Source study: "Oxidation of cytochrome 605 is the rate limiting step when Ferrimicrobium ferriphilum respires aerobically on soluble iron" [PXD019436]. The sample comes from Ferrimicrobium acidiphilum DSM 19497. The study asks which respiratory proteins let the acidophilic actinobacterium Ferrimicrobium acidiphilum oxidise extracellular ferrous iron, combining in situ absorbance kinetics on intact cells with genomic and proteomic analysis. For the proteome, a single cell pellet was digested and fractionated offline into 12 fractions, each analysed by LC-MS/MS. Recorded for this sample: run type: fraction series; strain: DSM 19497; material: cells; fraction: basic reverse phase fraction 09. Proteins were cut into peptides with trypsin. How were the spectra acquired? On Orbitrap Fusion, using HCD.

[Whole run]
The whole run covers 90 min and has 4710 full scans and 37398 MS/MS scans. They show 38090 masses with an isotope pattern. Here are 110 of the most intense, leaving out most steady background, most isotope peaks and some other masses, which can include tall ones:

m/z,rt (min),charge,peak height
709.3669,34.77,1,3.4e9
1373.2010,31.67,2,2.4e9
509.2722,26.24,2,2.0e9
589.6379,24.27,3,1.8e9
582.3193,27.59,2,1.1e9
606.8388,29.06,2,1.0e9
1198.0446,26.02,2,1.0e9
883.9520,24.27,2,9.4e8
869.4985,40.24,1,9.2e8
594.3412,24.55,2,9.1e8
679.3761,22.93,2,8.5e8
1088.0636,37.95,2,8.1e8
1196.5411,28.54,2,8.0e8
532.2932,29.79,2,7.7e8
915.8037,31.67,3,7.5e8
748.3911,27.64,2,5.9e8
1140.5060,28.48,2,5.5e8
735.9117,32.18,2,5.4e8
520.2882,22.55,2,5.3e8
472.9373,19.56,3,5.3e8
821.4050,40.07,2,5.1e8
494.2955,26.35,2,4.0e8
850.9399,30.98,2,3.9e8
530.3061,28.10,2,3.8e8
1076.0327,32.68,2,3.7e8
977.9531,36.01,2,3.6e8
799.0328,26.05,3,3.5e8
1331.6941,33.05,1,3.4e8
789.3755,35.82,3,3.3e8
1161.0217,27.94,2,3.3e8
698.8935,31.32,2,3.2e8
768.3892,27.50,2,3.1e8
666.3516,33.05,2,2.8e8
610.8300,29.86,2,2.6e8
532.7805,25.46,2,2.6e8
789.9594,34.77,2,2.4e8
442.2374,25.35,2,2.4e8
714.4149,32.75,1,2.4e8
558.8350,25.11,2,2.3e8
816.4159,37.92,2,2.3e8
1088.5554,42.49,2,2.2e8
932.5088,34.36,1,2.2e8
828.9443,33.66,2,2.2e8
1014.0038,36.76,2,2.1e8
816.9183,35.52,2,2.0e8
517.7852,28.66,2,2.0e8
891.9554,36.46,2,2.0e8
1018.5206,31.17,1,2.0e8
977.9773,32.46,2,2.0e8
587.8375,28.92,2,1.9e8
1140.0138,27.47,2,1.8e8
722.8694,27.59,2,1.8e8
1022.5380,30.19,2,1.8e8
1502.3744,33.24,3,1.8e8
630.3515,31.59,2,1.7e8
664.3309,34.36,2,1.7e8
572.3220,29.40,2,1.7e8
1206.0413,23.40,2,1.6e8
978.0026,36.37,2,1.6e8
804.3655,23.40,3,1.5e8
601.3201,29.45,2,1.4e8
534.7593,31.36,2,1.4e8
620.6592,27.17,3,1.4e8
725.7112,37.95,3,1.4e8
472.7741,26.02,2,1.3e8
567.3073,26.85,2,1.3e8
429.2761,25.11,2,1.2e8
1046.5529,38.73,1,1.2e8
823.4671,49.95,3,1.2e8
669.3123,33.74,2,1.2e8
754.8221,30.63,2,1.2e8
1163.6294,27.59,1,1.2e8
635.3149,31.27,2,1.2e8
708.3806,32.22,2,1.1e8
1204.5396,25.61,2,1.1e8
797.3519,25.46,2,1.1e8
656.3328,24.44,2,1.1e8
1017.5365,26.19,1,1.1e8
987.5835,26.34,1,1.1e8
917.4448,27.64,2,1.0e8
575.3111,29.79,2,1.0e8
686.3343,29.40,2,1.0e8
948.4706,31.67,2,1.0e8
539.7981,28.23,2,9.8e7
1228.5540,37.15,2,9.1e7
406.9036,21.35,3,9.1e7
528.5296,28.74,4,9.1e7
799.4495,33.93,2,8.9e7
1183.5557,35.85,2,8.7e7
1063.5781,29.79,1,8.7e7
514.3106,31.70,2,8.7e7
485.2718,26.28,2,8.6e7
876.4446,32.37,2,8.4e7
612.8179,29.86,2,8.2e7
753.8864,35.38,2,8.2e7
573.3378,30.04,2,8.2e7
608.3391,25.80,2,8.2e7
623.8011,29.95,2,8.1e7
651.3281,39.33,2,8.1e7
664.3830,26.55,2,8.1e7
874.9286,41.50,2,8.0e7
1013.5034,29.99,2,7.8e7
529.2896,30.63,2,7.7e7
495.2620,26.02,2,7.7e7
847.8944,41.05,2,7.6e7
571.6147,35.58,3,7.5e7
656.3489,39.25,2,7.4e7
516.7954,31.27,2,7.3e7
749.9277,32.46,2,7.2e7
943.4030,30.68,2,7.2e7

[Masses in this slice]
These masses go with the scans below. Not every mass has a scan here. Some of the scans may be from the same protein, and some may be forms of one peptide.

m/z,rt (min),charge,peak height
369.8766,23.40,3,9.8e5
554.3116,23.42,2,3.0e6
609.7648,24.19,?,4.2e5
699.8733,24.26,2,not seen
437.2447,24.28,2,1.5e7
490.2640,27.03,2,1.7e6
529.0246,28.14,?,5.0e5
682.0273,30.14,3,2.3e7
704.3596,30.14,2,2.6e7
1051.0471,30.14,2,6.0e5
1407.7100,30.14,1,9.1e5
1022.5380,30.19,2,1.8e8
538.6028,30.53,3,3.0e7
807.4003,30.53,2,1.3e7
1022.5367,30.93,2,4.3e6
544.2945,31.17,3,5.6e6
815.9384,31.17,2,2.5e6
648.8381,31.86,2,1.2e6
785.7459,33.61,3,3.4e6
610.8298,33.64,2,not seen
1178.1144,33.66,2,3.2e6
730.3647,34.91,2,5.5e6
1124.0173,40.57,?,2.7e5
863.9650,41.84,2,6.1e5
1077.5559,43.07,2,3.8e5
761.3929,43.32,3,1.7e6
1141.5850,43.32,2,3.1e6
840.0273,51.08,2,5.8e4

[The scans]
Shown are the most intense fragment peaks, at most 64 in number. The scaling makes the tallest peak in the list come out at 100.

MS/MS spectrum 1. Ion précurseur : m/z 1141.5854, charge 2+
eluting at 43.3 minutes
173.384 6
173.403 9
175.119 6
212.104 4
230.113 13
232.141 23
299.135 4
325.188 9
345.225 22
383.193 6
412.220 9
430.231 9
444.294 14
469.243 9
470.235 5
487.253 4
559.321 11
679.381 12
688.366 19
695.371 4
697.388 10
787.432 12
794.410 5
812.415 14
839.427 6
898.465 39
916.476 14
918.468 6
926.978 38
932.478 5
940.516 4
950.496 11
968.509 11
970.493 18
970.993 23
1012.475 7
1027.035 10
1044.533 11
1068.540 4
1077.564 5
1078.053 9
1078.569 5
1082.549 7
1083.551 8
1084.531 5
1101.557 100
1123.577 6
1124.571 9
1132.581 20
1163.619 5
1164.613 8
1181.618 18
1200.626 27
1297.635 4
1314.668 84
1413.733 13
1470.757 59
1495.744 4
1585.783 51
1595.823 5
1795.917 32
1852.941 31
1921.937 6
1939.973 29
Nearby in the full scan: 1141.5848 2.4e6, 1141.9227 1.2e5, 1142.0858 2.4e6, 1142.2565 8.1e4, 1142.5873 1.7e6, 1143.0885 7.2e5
Best hit: GATLSGPIDGVNVGQEVEDVLGR
Posterior probability: 0.99
Close rivals: nothing close
Matched peaks: 175.119 is y1 | 212.104 is b3-H2O | 230.113 is b3 | 232.141 is y2 | 325.188 is b4-H2O | 345.225 is y3 | 383.193 is int. GPID | 412.220 is b5-H2O | 430.231 is b5 | 444.294 is y4 | 469.243 is b6-H2O | 487.253 is b6 | 559.321 is y5 | 679.381 is b8-H2O | 688.366 is y6 | 697.388 is b8 | 787.432 is y7 | 794.410 is b9-H2O | 812.415 is b9 | 898.465 is y17^2 | 916.476 is y8 | 918.468 is y18-NH3^2 | 926.978 is y18^2 | 940.516 is a11 | 950.496 is b11-H2O | 968.509 is b11 | 970.493 is y19^2 | 970.993 is y19^2 13C | 1027.035 is y20^2 | 1044.533 is y9 | 1077.564 is y21^2 | 1082.549 is b12 | 1083.551 is y10-H2O | 1084.531 is y10-NH3 | 1101.557 is y10 | 1132.581 is parent-H2O^2 | 1181.618 is b13 | 1200.626 is y11 | 1297.635 is y12-NH3 | 1314.668 is y12 | 1413.733 is y13 | 1470.757 is y14 | 1495.744 is b16 | 1585.783 is y15 | 1795.917 is y17 | 1852.941 is y18 | 1939.973 is y19

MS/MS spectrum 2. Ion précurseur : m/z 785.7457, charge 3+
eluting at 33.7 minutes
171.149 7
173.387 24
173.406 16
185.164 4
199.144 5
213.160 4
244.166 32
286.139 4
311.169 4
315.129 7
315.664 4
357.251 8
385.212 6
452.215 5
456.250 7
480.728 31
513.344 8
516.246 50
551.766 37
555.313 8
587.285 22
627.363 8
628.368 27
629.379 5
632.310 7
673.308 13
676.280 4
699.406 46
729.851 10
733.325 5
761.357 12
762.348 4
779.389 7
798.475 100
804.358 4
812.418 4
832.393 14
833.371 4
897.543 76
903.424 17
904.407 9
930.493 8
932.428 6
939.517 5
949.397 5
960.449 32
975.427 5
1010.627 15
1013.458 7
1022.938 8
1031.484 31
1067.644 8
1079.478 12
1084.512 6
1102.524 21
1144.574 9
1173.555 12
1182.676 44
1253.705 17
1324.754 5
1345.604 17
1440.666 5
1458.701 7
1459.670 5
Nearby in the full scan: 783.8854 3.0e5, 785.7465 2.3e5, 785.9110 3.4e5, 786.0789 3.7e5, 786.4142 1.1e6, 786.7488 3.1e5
Best hit: VVGSM(+15.99)AAEAAGAAAN(+0.98)GLVVAN(+0.98)GVIPK
Posterior probability: 0.99
Close rivals: nothing close
Matched peaks: 171.149 is a2 | 185.164 is int. LV-CO | 199.144 is b2 | 213.160 is int. LV | 244.166 is y2 | 286.139 is int. N(+0.98)GL | 315.129 is int. AAN(+0.98)G | 357.251 is y3 | 385.212 is int. N(+0.98)GLV | 513.344 is y5 | 627.363 is y13^2 | 628.368 is y6 | 632.310 is b7 | 699.406 is y7 | 761.357 is b8 | 798.475 is y8 | 832.393 is b9 | 897.543 is y9 | 903.424 is b10 | 960.449 is b11 | 1010.627 is y10 | 1031.484 is b12 | 1067.644 is y11 | 1084.512 is b13-H2O | 1102.524 is b13 | 1173.555 is b14 | 1182.676 is y12 | 1253.705 is y13 | 1324.754 is y14 | 1345.604 is b16 | 1440.666 is b17-H2O | 1458.701 is b17

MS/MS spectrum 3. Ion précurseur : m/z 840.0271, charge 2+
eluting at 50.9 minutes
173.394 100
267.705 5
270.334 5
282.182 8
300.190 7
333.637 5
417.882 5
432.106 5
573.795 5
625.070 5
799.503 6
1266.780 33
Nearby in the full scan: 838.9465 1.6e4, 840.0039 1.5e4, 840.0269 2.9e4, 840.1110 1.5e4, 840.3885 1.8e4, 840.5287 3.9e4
Best hit: VVTIPASLVAVLLIDR
Posterior probability: 0.60
Close rivals: another sequence or form [0.40]
Matched peaks: 282.182 is b3-H2O | 300.190 is b3 | 799.503 is y7 | 1266.780 is y12

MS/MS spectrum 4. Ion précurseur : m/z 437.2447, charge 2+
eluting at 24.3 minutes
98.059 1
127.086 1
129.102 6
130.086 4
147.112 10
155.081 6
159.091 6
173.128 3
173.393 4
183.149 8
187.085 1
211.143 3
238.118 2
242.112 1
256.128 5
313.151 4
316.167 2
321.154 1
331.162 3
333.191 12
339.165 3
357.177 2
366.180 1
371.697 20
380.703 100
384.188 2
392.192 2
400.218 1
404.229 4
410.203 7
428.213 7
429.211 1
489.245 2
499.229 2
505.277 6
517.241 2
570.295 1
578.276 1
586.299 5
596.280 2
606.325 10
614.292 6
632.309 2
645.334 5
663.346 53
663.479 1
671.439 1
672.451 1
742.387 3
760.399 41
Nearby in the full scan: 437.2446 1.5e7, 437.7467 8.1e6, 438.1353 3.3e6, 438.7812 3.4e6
Best hit: LPGTTAWK
Posterior probability: 0.99
Close rivals: nothing close
Matched peaks: 127.086 is int. PG-CO | 129.102 is y1-H2O | 130.086 is y1-NH3 | 147.112 is y1 | 155.081 is int. PG | 159.091 is immonium W | 183.149 is a2 | 211.143 is b2 | 238.118 is int. PGT-H2O | 256.128 is int. PGT | 316.167 is y2-NH3 | 331.162 is int. GTTA | 333.191 is y2 | 357.177 is int. PGTT | 371.697 is y7-H2O^2 | 380.703 is y7^2 | 404.229 is y3 | 428.213 is int. PGTTA | 505.277 is y4 | 606.325 is y5 | 614.292 is int. PGTTAW | 645.334 is y6-H2O | 663.346 is y6 | 742.387 is y7-H2O | 760.399 is y7

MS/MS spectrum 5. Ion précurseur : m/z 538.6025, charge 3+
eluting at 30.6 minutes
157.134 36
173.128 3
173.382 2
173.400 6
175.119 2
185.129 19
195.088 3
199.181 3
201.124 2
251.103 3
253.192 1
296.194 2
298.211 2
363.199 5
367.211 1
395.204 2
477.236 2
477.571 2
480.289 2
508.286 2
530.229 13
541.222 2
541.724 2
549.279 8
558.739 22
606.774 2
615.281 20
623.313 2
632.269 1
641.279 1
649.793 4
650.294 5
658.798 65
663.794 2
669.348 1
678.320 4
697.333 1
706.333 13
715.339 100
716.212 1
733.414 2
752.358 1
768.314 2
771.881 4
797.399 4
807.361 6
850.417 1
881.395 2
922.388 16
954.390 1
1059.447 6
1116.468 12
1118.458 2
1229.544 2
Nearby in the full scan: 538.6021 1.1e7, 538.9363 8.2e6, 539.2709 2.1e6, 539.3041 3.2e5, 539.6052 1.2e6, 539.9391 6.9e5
Best hit: ALLSLGHDEEWSTR
Posterior probability: 0.99
Close rivals: nothing close
Matched peaks: 157.134 is a2 | 173.128 is int. LS-CO | 175.119 is y1 | 185.129 is b2 | 195.088 is int. GH | 201.124 is int. LS | 298.211 is b3 | 363.199 is y3 | 395.204 is int. SLGH | 530.229 is y8^2 | 549.279 is y4 | 558.739 is y9^2 | 606.774 is y10-NH3^2 | 615.281 is y10^2 | 649.793 is y11-H2O^2 | 650.294 is y11-H2O^2 13C | 658.798 is y11^2 | 678.320 is y5 | 706.333 is y12-H2O^2 | 715.339 is y12^2 | 771.881 is y13^2 | 807.361 is y6 | 922.388 is y7 | 1059.447 is y8 | 1116.468 is y9 | 1229.544 is y10

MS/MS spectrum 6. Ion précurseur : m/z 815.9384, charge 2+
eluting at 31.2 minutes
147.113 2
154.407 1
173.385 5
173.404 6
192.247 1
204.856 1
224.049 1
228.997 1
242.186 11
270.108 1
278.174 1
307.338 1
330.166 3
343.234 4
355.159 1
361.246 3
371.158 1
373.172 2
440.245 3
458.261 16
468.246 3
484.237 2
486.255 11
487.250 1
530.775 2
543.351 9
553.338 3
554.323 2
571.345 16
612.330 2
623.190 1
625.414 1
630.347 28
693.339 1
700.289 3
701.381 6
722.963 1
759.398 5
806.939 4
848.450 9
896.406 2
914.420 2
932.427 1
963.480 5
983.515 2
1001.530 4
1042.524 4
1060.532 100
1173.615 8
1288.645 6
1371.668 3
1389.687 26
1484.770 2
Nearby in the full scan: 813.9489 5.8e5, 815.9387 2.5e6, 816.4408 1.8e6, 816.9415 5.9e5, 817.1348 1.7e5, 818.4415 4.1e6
Best hit: LKTDIPDFAPGDTLK
Posterior probability: 0.99
Close rivals: nothing close
Matched peaks: 147.113 is y1 | 242.186 is b2 | 270.108 is int. PGD | 330.166 is int. TDI | 343.234 is b3 | 361.246 is y3 | 371.158 is int. PGDT | 440.245 is b4-H2O | 458.261 is b4 | 484.237 is int. PGDTL | 530.775 is y10^2 | 543.351 is a5 | 553.338 is b5-H2O | 554.323 is b5-NH3 | 571.345 is b5 | 612.330 is y6-H2O | 630.347 is y6 | 701.381 is y7 | 759.398 is y14^2 | 806.939 is parent-H2O^2 | 848.450 is y8 | 963.480 is y9 | 983.515 is b9-H2O | 1001.530 is b9 | 1042.524 is y10-H2O | 1060.532 is y10 | 1173.615 is y11 | 1288.645 is y12 | 1371.668 is b13 | 1389.687 is y13 | 1484.770 is b14

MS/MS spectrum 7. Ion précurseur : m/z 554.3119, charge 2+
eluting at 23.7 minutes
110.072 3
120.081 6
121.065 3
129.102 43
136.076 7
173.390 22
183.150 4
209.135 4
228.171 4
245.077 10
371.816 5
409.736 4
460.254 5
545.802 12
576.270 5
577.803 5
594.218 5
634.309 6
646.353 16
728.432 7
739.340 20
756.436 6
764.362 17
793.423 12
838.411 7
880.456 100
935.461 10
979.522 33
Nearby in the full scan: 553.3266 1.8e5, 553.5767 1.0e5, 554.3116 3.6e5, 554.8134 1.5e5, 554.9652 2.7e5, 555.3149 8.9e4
Best hit: KVSFSVGVER
Posterior probability: 0.99
Close rivals: nothing close
Matched peaks: 120.081 is immonium F | 228.171 is b2 | 460.254 is y4 | 545.802 is parent-NH3^2 | 646.353 is y6 | 793.423 is y7 | 880.456 is y8 | 979.522 is y9

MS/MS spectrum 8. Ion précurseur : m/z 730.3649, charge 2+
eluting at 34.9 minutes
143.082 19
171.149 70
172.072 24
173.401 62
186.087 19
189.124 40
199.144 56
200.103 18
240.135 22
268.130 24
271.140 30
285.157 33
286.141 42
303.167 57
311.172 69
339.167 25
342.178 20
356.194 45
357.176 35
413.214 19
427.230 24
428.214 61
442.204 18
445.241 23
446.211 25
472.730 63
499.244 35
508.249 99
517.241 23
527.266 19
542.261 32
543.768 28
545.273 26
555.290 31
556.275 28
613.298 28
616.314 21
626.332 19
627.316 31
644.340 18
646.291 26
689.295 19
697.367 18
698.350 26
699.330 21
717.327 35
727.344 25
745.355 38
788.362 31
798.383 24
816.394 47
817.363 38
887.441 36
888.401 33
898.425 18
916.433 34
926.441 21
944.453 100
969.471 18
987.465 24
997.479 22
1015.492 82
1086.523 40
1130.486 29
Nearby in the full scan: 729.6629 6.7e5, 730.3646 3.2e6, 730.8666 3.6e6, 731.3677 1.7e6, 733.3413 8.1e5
Best hit: VVGSMAAEAAGAAANGL
Posterior probability: 0.99
Close rivals: nothing close
Matched peaks: 143.082 is int. AA | 171.149 is a2 | 172.072 is int. NG | 186.087 is int. AN | 189.124 is y2 | 199.144 is b2 | 200.103 is int. AAG | 271.140 is int. AAGA | 285.157 is y3-H2O | 286.141 is y3-NH3 | 303.167 is y3 | 356.194 is y4-H2O | 357.176 is y4-NH3 | 428.214 is y5-NH3 | 445.241 is y5 | 527.266 is b6-H2O | 545.273 is b6 | 556.275 is y7-NH3 | 616.314 is b7 | 627.316 is y8-NH3 | 644.340 is y8 | 698.350 is y9-NH3 | 727.344 is b8-H2O | 745.355 is b8 | 798.383 is b9-H2O | 816.394 is b9 | 887.441 is b10 | 898.425 is y11-NH3 | 926.441 is b11-H2O | 944.453 is b11 | 969.471 is y12-NH3 | 997.479 is b12-H2O | 1015.492 is b12 | 1086.523 is b13

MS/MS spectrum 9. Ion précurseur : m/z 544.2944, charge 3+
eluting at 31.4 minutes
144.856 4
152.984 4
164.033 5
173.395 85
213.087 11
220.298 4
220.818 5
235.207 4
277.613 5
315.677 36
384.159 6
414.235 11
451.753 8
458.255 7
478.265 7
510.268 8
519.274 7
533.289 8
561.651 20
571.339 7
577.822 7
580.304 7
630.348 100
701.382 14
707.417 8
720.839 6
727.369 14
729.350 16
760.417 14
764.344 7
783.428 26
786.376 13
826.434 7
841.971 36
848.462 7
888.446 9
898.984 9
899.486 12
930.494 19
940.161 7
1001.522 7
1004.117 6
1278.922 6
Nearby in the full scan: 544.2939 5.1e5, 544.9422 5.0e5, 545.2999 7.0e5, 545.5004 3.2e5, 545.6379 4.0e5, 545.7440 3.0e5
The same neutral mass as scan 6, in a different charge state and at about the same time. Recurring here: scan 6's b4, b5, b9, y6, y7 and y8.
Best hit: LKTDIPDFAPGDTLK
Posterior probability: 0.90
Close rivals: nothing close
Matched peaks: 315.677 is y6^2 | 458.255 is b4 | 533.289 is y5 | 571.339 is b5 | 630.348 is y6 | 701.382 is y7 | 783.428 is b7 | 848.462 is y8 | 930.494 is b8 | 1001.522 is b9

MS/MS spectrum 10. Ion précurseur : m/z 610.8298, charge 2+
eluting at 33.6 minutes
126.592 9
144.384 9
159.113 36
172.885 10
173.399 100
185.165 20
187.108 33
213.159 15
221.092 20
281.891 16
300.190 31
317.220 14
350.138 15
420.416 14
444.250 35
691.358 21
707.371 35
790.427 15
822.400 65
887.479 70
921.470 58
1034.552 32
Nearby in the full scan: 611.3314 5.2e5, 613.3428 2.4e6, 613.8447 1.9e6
Best hit: SVIVDAGFDLGK
Posterior probability: 0.90
Close rivals: nothing close
Matched peaks: 159.113 is a2 | 185.165 is int. VI-CO | 187.108 is b2 | 213.159 is int. VI | 300.190 is b3 | 317.220 is y3 | 707.371 is y7 | 822.400 is y8 | 921.470 is y9 | 1034.552 is y10

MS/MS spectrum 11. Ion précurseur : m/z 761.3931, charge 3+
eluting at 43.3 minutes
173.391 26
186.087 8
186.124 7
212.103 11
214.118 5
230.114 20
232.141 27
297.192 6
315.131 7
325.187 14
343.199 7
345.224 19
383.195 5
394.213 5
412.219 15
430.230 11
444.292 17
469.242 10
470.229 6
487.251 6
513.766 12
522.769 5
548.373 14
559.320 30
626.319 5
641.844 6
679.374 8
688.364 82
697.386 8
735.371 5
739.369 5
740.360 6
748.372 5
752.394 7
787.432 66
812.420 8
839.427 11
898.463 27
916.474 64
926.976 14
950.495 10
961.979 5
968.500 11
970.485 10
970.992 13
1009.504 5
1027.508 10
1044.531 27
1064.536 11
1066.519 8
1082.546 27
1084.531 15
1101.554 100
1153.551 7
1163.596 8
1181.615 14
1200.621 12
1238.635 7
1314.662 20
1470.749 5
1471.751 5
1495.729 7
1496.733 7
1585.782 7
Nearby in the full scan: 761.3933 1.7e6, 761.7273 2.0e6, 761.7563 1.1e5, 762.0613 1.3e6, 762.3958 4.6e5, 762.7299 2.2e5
The same neutral mass as scan 1, at another charge and at about the same time. Shared peaks include scan 1's y10, y11, y12, y14, y15, y17^2, y18^2 and y19^2.
Best hit: GATLSGPIDGVNVGQEVEDVLGR
Posterior probability: 0.99
Close rivals: nothing close
Matched peaks: 186.087 is int. GQ | 186.124 is int. VN-CO | 212.103 is b3-H2O | 214.118 is int. VN | 230.114 is b3 | 232.141 is y2 | 315.131 is int. GQE | 325.187 is b4-H2O | 343.199 is b4 | 345.224 is y3 | 383.195 is int. GPID | 412.219 is b5-H2O | 430.230 is b5 | 444.292 is y4 | 469.242 is b6-H2O | 487.251 is b6 | 513.766 is y9-H2O^2 | 522.769 is y9^2 | 559.320 is y5 | 679.374 is b8-H2O | 688.364 is y6 | 697.386 is b8 | 787.432 is y7 | 812.420 is b9 | 898.463 is y17^2 | 916.474 is y8 | 926.976 is y18^2 | 950.495 is b11-H2O | 961.979 is y19-NH3^2 | 968.500 is b11 | 970.485 is y19^2 | 970.992 is y19^2 13C | 1027.508 is y9-NH3 | 1044.531 is y9 | 1064.536 is b12-H2O | 1082.546 is b12 | 1084.531 is y10-NH3 | 1101.554 is y10 | 1163.596 is b13-H2O | 1181.615 is b13 | 1200.621 is y11 | 1238.635 is b14 | 1314.662 is y12 | 1470.749 is y14 | 1471.751 is y14 13C | 1495.729 is b16 | 1496.733 is b16 13C | 1585.782 is y15

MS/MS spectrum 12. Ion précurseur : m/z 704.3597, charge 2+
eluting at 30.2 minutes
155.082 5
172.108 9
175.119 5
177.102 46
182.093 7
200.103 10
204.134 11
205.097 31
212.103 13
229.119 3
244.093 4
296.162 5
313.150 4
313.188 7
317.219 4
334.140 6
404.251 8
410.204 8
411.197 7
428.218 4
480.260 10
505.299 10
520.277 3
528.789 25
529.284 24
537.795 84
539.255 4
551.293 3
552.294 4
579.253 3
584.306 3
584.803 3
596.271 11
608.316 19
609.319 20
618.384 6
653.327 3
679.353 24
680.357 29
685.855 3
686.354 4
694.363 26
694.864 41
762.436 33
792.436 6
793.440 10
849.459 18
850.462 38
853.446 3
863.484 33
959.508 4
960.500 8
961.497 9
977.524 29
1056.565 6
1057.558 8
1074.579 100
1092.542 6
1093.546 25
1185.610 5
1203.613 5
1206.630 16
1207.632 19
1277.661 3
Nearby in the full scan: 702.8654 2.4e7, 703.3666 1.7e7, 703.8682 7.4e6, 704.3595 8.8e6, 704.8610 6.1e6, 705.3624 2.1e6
Best hit: GFEPNTGSLTSLGK
Posterior probability: 0.99
Close rivals: nothing close
Matched peaks: 177.102 is a2 | 204.134 is y2 | 205.097 is b2 | 212.103 is int. PN | 313.150 is int. PNT | 317.219 is y3 | 334.140 is b3 | 404.251 is y4 | 480.260 is y10-H2O^2 | 505.299 is y5 | 528.789 is y11-H2O^2 | 529.284 is y11-NH3^2 | 537.795 is y11^2 | 618.384 is y6 | 762.436 is y8 | 863.484 is y9 | 959.508 is y10-H2O | 960.500 is y10-NH3 | 961.497 is y10-NH3 13C | 977.524 is y10 | 1056.565 is y11-H2O | 1057.558 is y11-NH3 | 1074.579 is y11 | 1185.610 is y12-H2O | 1203.613 is y12
Probable co-eluting peptide: QALDQGLAGASAFR [z=2] - 175.119 is y1 | 200.103 is b2 | 313.188 is b3 | 428.218 is b4 | 551.293 is y5 | 608.316 is y6 | 679.353 is y7 | 792.436 is y8 | 849.459 is y9 | 1092.542 is y11

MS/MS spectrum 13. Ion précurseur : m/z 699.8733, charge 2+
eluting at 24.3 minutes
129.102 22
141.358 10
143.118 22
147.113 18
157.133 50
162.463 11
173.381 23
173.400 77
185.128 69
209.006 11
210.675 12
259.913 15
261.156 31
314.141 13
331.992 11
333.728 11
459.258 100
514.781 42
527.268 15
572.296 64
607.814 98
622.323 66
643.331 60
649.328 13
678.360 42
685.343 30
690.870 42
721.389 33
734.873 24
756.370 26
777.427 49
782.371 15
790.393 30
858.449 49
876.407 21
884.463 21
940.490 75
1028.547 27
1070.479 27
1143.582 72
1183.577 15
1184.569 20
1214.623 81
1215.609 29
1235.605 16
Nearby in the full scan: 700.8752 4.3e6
Best hit: LAAN(+0.98)GLHVYPTNK
Posterior probability: 0.99
Close rivals: nothing close
Matched peaks: 129.102 is y1-H2O | 147.113 is y1 | 157.133 is a2 | 185.128 is b2 | 261.156 is y2 | 459.258 is y4 | 514.781 is y9^2 | 572.296 is y10^2 | 607.814 is y11^2 | 622.323 is y5 | 643.331 is y12^2 | 678.360 is b7 | 690.870 is parent-H2O^2 | 721.389 is y6 | 777.427 is b8 | 858.449 is y7 | 940.490 is b9 | 1028.547 is y9 | 1143.582 is y10 | 1214.623 is y11 | 1235.605 is b12-NH3

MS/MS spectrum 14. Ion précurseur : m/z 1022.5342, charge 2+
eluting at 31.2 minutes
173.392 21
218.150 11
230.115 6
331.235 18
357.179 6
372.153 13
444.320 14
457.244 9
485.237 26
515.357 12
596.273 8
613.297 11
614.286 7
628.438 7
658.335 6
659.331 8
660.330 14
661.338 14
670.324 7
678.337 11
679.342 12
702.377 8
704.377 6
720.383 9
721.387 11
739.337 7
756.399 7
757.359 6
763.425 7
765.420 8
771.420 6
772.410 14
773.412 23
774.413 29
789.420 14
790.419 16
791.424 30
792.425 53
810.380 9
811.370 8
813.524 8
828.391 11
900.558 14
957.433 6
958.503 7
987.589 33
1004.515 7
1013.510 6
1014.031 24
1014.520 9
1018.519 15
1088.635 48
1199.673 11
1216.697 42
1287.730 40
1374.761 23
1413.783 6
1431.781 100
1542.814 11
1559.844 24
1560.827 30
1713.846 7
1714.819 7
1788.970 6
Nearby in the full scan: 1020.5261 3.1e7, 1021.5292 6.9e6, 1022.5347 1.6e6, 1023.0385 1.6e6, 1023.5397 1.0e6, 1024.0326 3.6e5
Best hit: GAQDLQGSAQTSSANLAIIAK
Posterior probability: 0.99
Close rivals: nothing close
Matched peaks: 218.150 is y2 | 230.115 is int. QT | 331.235 is y3 | 357.179 is int. QDL | 372.153 is b4 | 444.320 is y4 | 457.244 is a5 | 485.237 is b5 | 515.357 is y5 | 596.273 is b6-NH3 | 613.297 is b6 | 628.438 is y6 | 670.324 is b7 | 739.337 is b8-H2O | 757.359 is b8 | 771.420 is y16-H2O^2 | 810.380 is b9-H2O | 811.370 is b9-NH3 | 813.524 is y8 | 828.391 is b9 | 900.558 is y9 | 958.503 is y19^2 | 987.589 is y10 | 1014.031 is parent-NH3^2 | 1088.635 is y11 | 1199.673 is y12-NH3 | 1216.697 is y12 | 1287.730 is y13 | 1374.761 is y14 | 1413.783 is y15-H2O | 1431.781 is y15 | 1542.814 is y16-NH3 | 1559.844 is y16 | 1713.846 is b18

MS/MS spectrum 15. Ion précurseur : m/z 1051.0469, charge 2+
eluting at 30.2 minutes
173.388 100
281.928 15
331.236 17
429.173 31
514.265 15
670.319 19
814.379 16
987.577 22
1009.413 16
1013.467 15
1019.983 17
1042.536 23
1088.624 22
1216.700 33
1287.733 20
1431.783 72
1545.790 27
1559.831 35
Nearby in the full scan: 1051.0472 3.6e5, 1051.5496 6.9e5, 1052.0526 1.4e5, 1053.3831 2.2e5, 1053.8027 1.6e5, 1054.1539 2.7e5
Best hit: (+57.02)-GAQDLQGSAQTSSANLAIIAK
Posterior probability: 0.35
Close rivals: another sequence or form [0.65]
Matched peaks: 331.236 is y3 | 429.173 is b4 | 670.319 is b6 | 814.379 is b8 | 987.577 is y10 | 1013.467 is b10 | 1042.536 is parent-NH3^2 | 1088.624 is y11 | 1216.700 is y12 | 1287.733 is y13 | 1431.783 is y15 | 1559.831 is y16

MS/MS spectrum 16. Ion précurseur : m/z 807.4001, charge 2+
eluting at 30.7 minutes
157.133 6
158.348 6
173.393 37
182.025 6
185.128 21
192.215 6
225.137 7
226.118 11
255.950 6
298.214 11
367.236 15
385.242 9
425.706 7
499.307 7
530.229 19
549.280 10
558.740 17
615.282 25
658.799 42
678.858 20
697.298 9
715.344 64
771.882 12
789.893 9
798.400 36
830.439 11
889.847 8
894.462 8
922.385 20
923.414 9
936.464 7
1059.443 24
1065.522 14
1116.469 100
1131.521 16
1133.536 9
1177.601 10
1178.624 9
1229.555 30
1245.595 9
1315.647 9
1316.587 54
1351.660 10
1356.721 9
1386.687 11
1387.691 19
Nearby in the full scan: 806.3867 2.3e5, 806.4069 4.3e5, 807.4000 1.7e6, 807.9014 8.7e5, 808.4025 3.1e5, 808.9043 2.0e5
The same neutral mass as scan 5, in a different charge state and at about the same time. Recurring here: that scan's y8^2, y9, y9^2, y10, y10^2, y11^2, y12^2 and y13^2.
Best hit: ALLSLGHDEEWSTR
Posterior probability: 0.99
Close rivals: nothing close
Matched peaks: 157.133 is a2 | 185.128 is b2 | 298.214 is b3 | 367.236 is b4-H2O | 385.242 is b4 | 530.229 is y8^2 | 549.280 is y4 | 558.740 is y9^2 | 615.282 is y10^2 | 658.799 is y11^2 | 715.344 is y12^2 | 771.882 is y13^2 | 798.400 is parent-H2O^2 | 922.385 is y7 | 1059.443 is y8 | 1065.522 is b10 | 1116.469 is y9 | 1229.555 is y10 | 1316.587 is y11

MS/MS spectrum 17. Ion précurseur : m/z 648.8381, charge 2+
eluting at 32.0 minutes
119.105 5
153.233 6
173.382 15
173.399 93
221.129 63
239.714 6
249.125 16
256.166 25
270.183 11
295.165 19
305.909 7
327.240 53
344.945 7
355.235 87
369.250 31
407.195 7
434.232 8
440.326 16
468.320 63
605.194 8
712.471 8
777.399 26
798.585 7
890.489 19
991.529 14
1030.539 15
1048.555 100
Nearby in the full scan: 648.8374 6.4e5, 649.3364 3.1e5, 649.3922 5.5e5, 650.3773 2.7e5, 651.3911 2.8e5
Best hit: TFGTLETLTN(+0.98)AK
Posterior probability: 0.80
Close rivals: another sequence or form [0.20]
Matched peaks: 221.129 is a2 | 249.125 is b2 | 407.195 is b4 | 434.232 is y4 | 777.399 is y7 | 890.489 is y8 | 991.529 is y9 | 1030.539 is y10-H2O | 1048.555 is y10

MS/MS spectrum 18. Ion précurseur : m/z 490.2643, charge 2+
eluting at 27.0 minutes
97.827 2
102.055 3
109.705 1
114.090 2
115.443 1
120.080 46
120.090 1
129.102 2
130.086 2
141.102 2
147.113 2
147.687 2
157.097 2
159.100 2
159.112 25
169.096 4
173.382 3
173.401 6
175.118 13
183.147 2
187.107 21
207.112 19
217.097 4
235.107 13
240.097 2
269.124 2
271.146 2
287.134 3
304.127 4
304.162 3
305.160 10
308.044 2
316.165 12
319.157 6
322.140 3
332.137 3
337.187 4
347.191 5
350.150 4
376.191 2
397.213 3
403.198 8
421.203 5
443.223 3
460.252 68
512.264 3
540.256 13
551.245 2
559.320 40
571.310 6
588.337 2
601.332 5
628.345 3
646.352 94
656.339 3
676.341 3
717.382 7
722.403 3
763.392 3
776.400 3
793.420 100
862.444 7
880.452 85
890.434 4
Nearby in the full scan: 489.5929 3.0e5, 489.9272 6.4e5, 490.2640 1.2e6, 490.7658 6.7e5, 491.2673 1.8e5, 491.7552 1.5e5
Relative to scan 7, this peptide measures about 128.10 Da lighter. Recurring here: scan 7's y4, y6, y7 and y8.
Best hit: VSFSVGVER
Posterior probability: 0.99
Close rivals: nothing close
Matched peaks: 102.055 is immonium E | 120.080 is immonium F | 129.102 is int. VG-CO | 157.097 is int. VG | 159.112 is a2 | 169.096 is b2-H2O | 175.118 is y1 | 187.107 is b2 | 207.112 is int. SF-CO | 217.097 is int. SF-H2O | 235.107 is int. SF | 287.134 is y2-NH3 | 304.127 is int. SFS-H2O | 304.162 is y2 | 316.165 is b3-H2O | 322.140 is int. SFS | 397.213 is y7^2 | 403.198 is b4-H2O | 421.203 is b4 | 443.223 is y4-NH3 | 460.252 is y4 | 559.320 is y5 | 628.345 is y6-H2O | 646.352 is y6 | 776.400 is y7-NH3 | 793.420 is y7 | 862.444 is y8-H2O | 880.452 is y8

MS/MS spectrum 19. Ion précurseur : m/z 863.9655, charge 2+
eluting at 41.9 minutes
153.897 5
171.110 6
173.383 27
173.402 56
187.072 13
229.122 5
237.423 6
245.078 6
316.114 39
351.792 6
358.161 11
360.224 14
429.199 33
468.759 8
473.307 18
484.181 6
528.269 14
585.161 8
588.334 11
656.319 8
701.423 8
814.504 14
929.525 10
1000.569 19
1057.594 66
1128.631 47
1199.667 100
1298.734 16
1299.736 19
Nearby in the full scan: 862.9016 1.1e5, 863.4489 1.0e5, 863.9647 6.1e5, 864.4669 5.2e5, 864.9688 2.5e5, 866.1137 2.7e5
Best hit: ADELVAAGADILDIGGVK
Posterior probability: 0.99
Close rivals: nothing close
Matched peaks: 187.072 is b2 | 245.078 is int. DE | 316.114 is b3 | 358.161 is int. DEL | 360.224 is y4 | 429.199 is b4 | 473.307 is y5 | 528.269 is b5 | 588.334 is y6 | 701.423 is y7 | 814.504 is y8 | 929.525 is y9 | 1000.569 is y10 | 1057.594 is y11 | 1128.631 is y12 | 1199.667 is y13 | 1298.734 is y14 | 1299.736 is y14 13C

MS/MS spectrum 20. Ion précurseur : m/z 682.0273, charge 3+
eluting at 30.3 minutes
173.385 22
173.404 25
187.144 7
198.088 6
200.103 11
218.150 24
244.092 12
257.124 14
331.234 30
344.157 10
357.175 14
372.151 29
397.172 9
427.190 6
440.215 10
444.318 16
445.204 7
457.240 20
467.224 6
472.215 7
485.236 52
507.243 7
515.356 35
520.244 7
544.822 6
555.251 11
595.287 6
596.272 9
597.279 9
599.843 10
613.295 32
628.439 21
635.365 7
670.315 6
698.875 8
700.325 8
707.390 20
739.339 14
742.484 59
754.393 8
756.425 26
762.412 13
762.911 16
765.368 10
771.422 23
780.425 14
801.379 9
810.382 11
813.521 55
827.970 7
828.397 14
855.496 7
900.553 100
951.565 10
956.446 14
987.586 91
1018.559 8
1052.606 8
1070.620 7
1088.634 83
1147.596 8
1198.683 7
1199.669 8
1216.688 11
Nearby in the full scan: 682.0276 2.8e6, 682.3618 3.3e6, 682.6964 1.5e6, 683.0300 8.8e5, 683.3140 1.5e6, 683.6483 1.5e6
The same neutral mass as scan 14, at another charge. The peaks in common include that scan's y4, y5, y6, y8, y9, y10, y11 and y12.
Best hit: GAQDLQGSAQTSSANLAIIAK
Posterior probability: 0.99
Close rivals: nothing close
Matched peaks: 200.103 is int. AQ | 218.150 is y2 | 244.092 is int. QD | 257.124 is b3 | 331.234 is y3 | 344.157 is a4 | 357.175 is int. QDL | 372.151 is b4 | 444.318 is y4 | 457.240 is a5 | 467.224 is b5-H2O | 485.236 is b5 | 515.356 is y5 | 544.822 is y11^2 | 595.287 is b6-H2O | 596.272 is b6-NH3 | 599.843 is y12-H2O^2 | 613.295 is b6 | 628.439 is y6 | 635.365 is y13-H2O^2 | 670.315 is b7 | 707.390 is y15-H2O^2 | 739.339 is b8-H2O | 742.484 is y7 | 771.422 is y16-H2O^2 | 780.425 is y16^2 | 810.382 is b9-H2O | 813.521 is y8 | 900.553 is y9 | 956.446 is b10 | 987.586 is y10 | 1070.620 is y11-H2O | 1088.634 is y11 | 1198.683 is y12-H2O | 1199.669 is y12-NH3 | 1216.688 is y12

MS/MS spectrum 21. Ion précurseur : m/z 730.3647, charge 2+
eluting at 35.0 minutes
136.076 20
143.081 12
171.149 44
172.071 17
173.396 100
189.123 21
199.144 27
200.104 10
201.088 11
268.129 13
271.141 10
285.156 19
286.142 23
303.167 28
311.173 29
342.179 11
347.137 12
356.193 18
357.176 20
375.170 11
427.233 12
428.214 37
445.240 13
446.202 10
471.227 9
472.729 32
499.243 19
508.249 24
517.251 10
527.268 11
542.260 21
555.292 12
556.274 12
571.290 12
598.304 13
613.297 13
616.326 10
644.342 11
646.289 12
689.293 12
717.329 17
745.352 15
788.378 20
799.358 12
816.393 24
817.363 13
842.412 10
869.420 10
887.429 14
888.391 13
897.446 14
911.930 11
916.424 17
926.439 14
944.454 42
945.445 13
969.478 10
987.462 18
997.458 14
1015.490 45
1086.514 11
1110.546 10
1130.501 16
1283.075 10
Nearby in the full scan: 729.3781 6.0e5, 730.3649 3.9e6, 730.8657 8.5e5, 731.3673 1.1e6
The same precursor as scan 8 and at about the same time. Recurring here: scan 8's b10, b11, b12, b13, y2, y3, y5 and y8.
Best hit: VVGSMAAEAAGAAANGL
Posterior probability: 0.99
Close rivals: nothing close
Matched peaks: 143.081 is int. AA | 171.149 is a2 | 172.071 is int. NG | 189.123 is y2 | 199.144 is b2 | 200.104 is int. AAG | 201.088 is int. AE | 271.141 is int. AAGA | 285.156 is y3-H2O | 286.142 is y3-NH3 | 303.167 is y3 | 347.137 is int. GSMA | 356.193 is y4-H2O | 357.176 is y4-NH3 | 375.170 is int. VGSM | 428.214 is y5-NH3 | 445.240 is y5 | 527.268 is b6-H2O | 556.274 is y7-NH3 | 598.304 is b7-H2O | 644.342 is y8 | 745.352 is b8 | 816.393 is b9 | 869.420 is b10-H2O | 887.429 is b10 | 897.446 is y11-H2O | 926.439 is b11-H2O | 944.454 is b11 | 969.478 is y12-NH3 | 1015.490 is b12 | 1086.514 is b13

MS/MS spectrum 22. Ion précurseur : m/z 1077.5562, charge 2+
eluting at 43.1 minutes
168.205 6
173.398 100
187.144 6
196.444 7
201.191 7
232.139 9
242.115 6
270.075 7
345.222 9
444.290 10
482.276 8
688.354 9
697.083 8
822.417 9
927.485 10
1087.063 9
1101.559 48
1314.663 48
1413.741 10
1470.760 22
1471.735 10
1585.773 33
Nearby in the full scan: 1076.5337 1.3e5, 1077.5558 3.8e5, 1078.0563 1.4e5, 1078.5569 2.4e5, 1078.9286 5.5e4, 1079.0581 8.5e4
Against scan 1, the neutral mass is about 128.06 Da lighter. The peaks in common include that scan's y3, y4, y6, y10, y12, y13, y14 and y15.
Best hit: TLSGPIDGVNVGQEVEDVLGR
Posterior probability: 0.90
Close rivals: nothing close
Matched peaks: 187.144 is a2 | 232.139 is y2 | 345.222 is y3 | 444.290 is y4 | 688.354 is y6 | 822.417 is b9-H2O | 1101.559 is y10 | 1314.663 is y12 | 1413.741 is y13 | 1470.760 is y14 | 1585.773 is y15

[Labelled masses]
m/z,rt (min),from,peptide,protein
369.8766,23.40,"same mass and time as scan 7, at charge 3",KVSFSVGVER,rplS
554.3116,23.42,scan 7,KVSFSVGVER,rplS
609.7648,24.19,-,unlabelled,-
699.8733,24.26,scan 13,LAAN(+0.98)GLHVYPTNK,phnS
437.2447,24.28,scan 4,LPGTTAWK,"N,N-dimethylformamidase beta subunit-like C-terminal domain-containing protein (A0A0D8FRJ6)"
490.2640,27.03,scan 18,VSFSVGVER,rplS
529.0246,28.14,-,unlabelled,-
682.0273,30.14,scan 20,GAQDLQGSAQTSSANLAIIAK,NMT1/THI5 like protein (A0A0D8FTJ8)
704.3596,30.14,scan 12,GFEPNTGSLTSLGK,phnS
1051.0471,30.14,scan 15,(+57.02)-GAQDLQGSAQTSSANLAIIAK (only a guess),"NMT1/THI5 like protein (A0A0D8FTJ8), if the peptide is right"
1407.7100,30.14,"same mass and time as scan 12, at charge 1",GFEPNTGSLTSLGK,phnS
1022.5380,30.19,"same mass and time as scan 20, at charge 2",GAQDLQGSAQTSSANLAIIAK,NMT1/THI5 like protein (A0A0D8FTJ8)
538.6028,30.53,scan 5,ALLSLGHDEEWSTR,"N,N-dimethylformamidase beta subunit-like C-terminal domain-containing protein (A0A0D8FRJ6)"
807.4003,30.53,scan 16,ALLSLGHDEEWSTR,"N,N-dimethylformamidase beta subunit-like C-terminal domain-containing protein (A0A0D8FRJ6)"
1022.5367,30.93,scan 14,GAQDLQGSAQTSSANLAIIAK,NMT1/THI5 like protein (A0A0D8FTJ8)
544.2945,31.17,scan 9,LKTDIPDFAPGDTLK,rplS
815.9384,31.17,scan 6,LKTDIPDFAPGDTLK,rplS
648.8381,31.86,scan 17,TFGTLETLTN(+0.98)AK (uncertain),"pgi, if the peptide is right"
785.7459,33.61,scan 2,VVGSM(+15.99)AAEAAGAAAN(+0.98)GLVVAN(+0.98)GVIPK,NMT1/THI5 like protein (A0A0D8FTJ8)
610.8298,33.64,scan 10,SVIVDAGFDLGK,folP2
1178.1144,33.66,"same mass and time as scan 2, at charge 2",VVGSM(+15.99)AAEAAGAAAN(+0.98)GLVVAN(+0.98)GVIPK,NMT1/THI5 like protein (A0A0D8FTJ8)
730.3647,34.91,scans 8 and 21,VVGSMAAEAAGAAANGL,NMT1/THI5 like protein (A0A0D8FTJ8)
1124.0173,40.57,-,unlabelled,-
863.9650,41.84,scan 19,ADELVAAGADILDIGGVK,folP2
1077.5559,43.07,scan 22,TLSGPIDGVNVGQEVEDVLGR,pgi
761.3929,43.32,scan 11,GATLSGPIDGVNVGQEVEDVLGR,pgi
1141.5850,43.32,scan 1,GATLSGPIDGVNVGQEVEDVLGR,pgi
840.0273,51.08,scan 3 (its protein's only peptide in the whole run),VVTIPASLVAVLLIDR (uncertain),"naiP1, if the peptide is right (rests on one peptide)"

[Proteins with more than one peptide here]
- Scans 1, 11 and 22: 2 peptides of Glucose-6-phosphate isomerase (pgi, A0A0D8FXW8). These scans cover residues 107-129 of its 551 residues. Scan 17 may belong here too.
- Scans 2, 8, 14, 20 and 21: 3 peptides of NMT1/THI5 like protein (FEAC_16880, A0A0D8FTJ8). These scans cover residues 115-140 and 257-277 of its 341 residues. Scan 15 may belong here too.
- Scans 4, 5 and 16: 2 peptides of N,N-dimethylformamidase beta subunit-like C-terminal domain-containing protein (FEAC_25180, A0A0D8FRJ6). These scans cover residues 80-87 and 304-317 of its 542 residues.
- Scans 6, 7, 9 and 18: 3 peptides of Large ribosomal subunit protein bL19 (rplS, A0A0D8FVM7). These scans cover residues 12-26 and 62-71 of its 113 residues.
- Scans 10 and 19: 2 peptides of Dihydropteroate synthase (folP2, A0A0D8FU35). These scans cover residues 45-62 and 181-192 of its 287 residues.
- Scans 12 and 13: 2 peptides of Putative 2-aminoethylphosphonate-binding periplasmic protein (phnS, A0A0D8FUI5). These scans cover residues 116-129 and 210-222 of its 355 residues.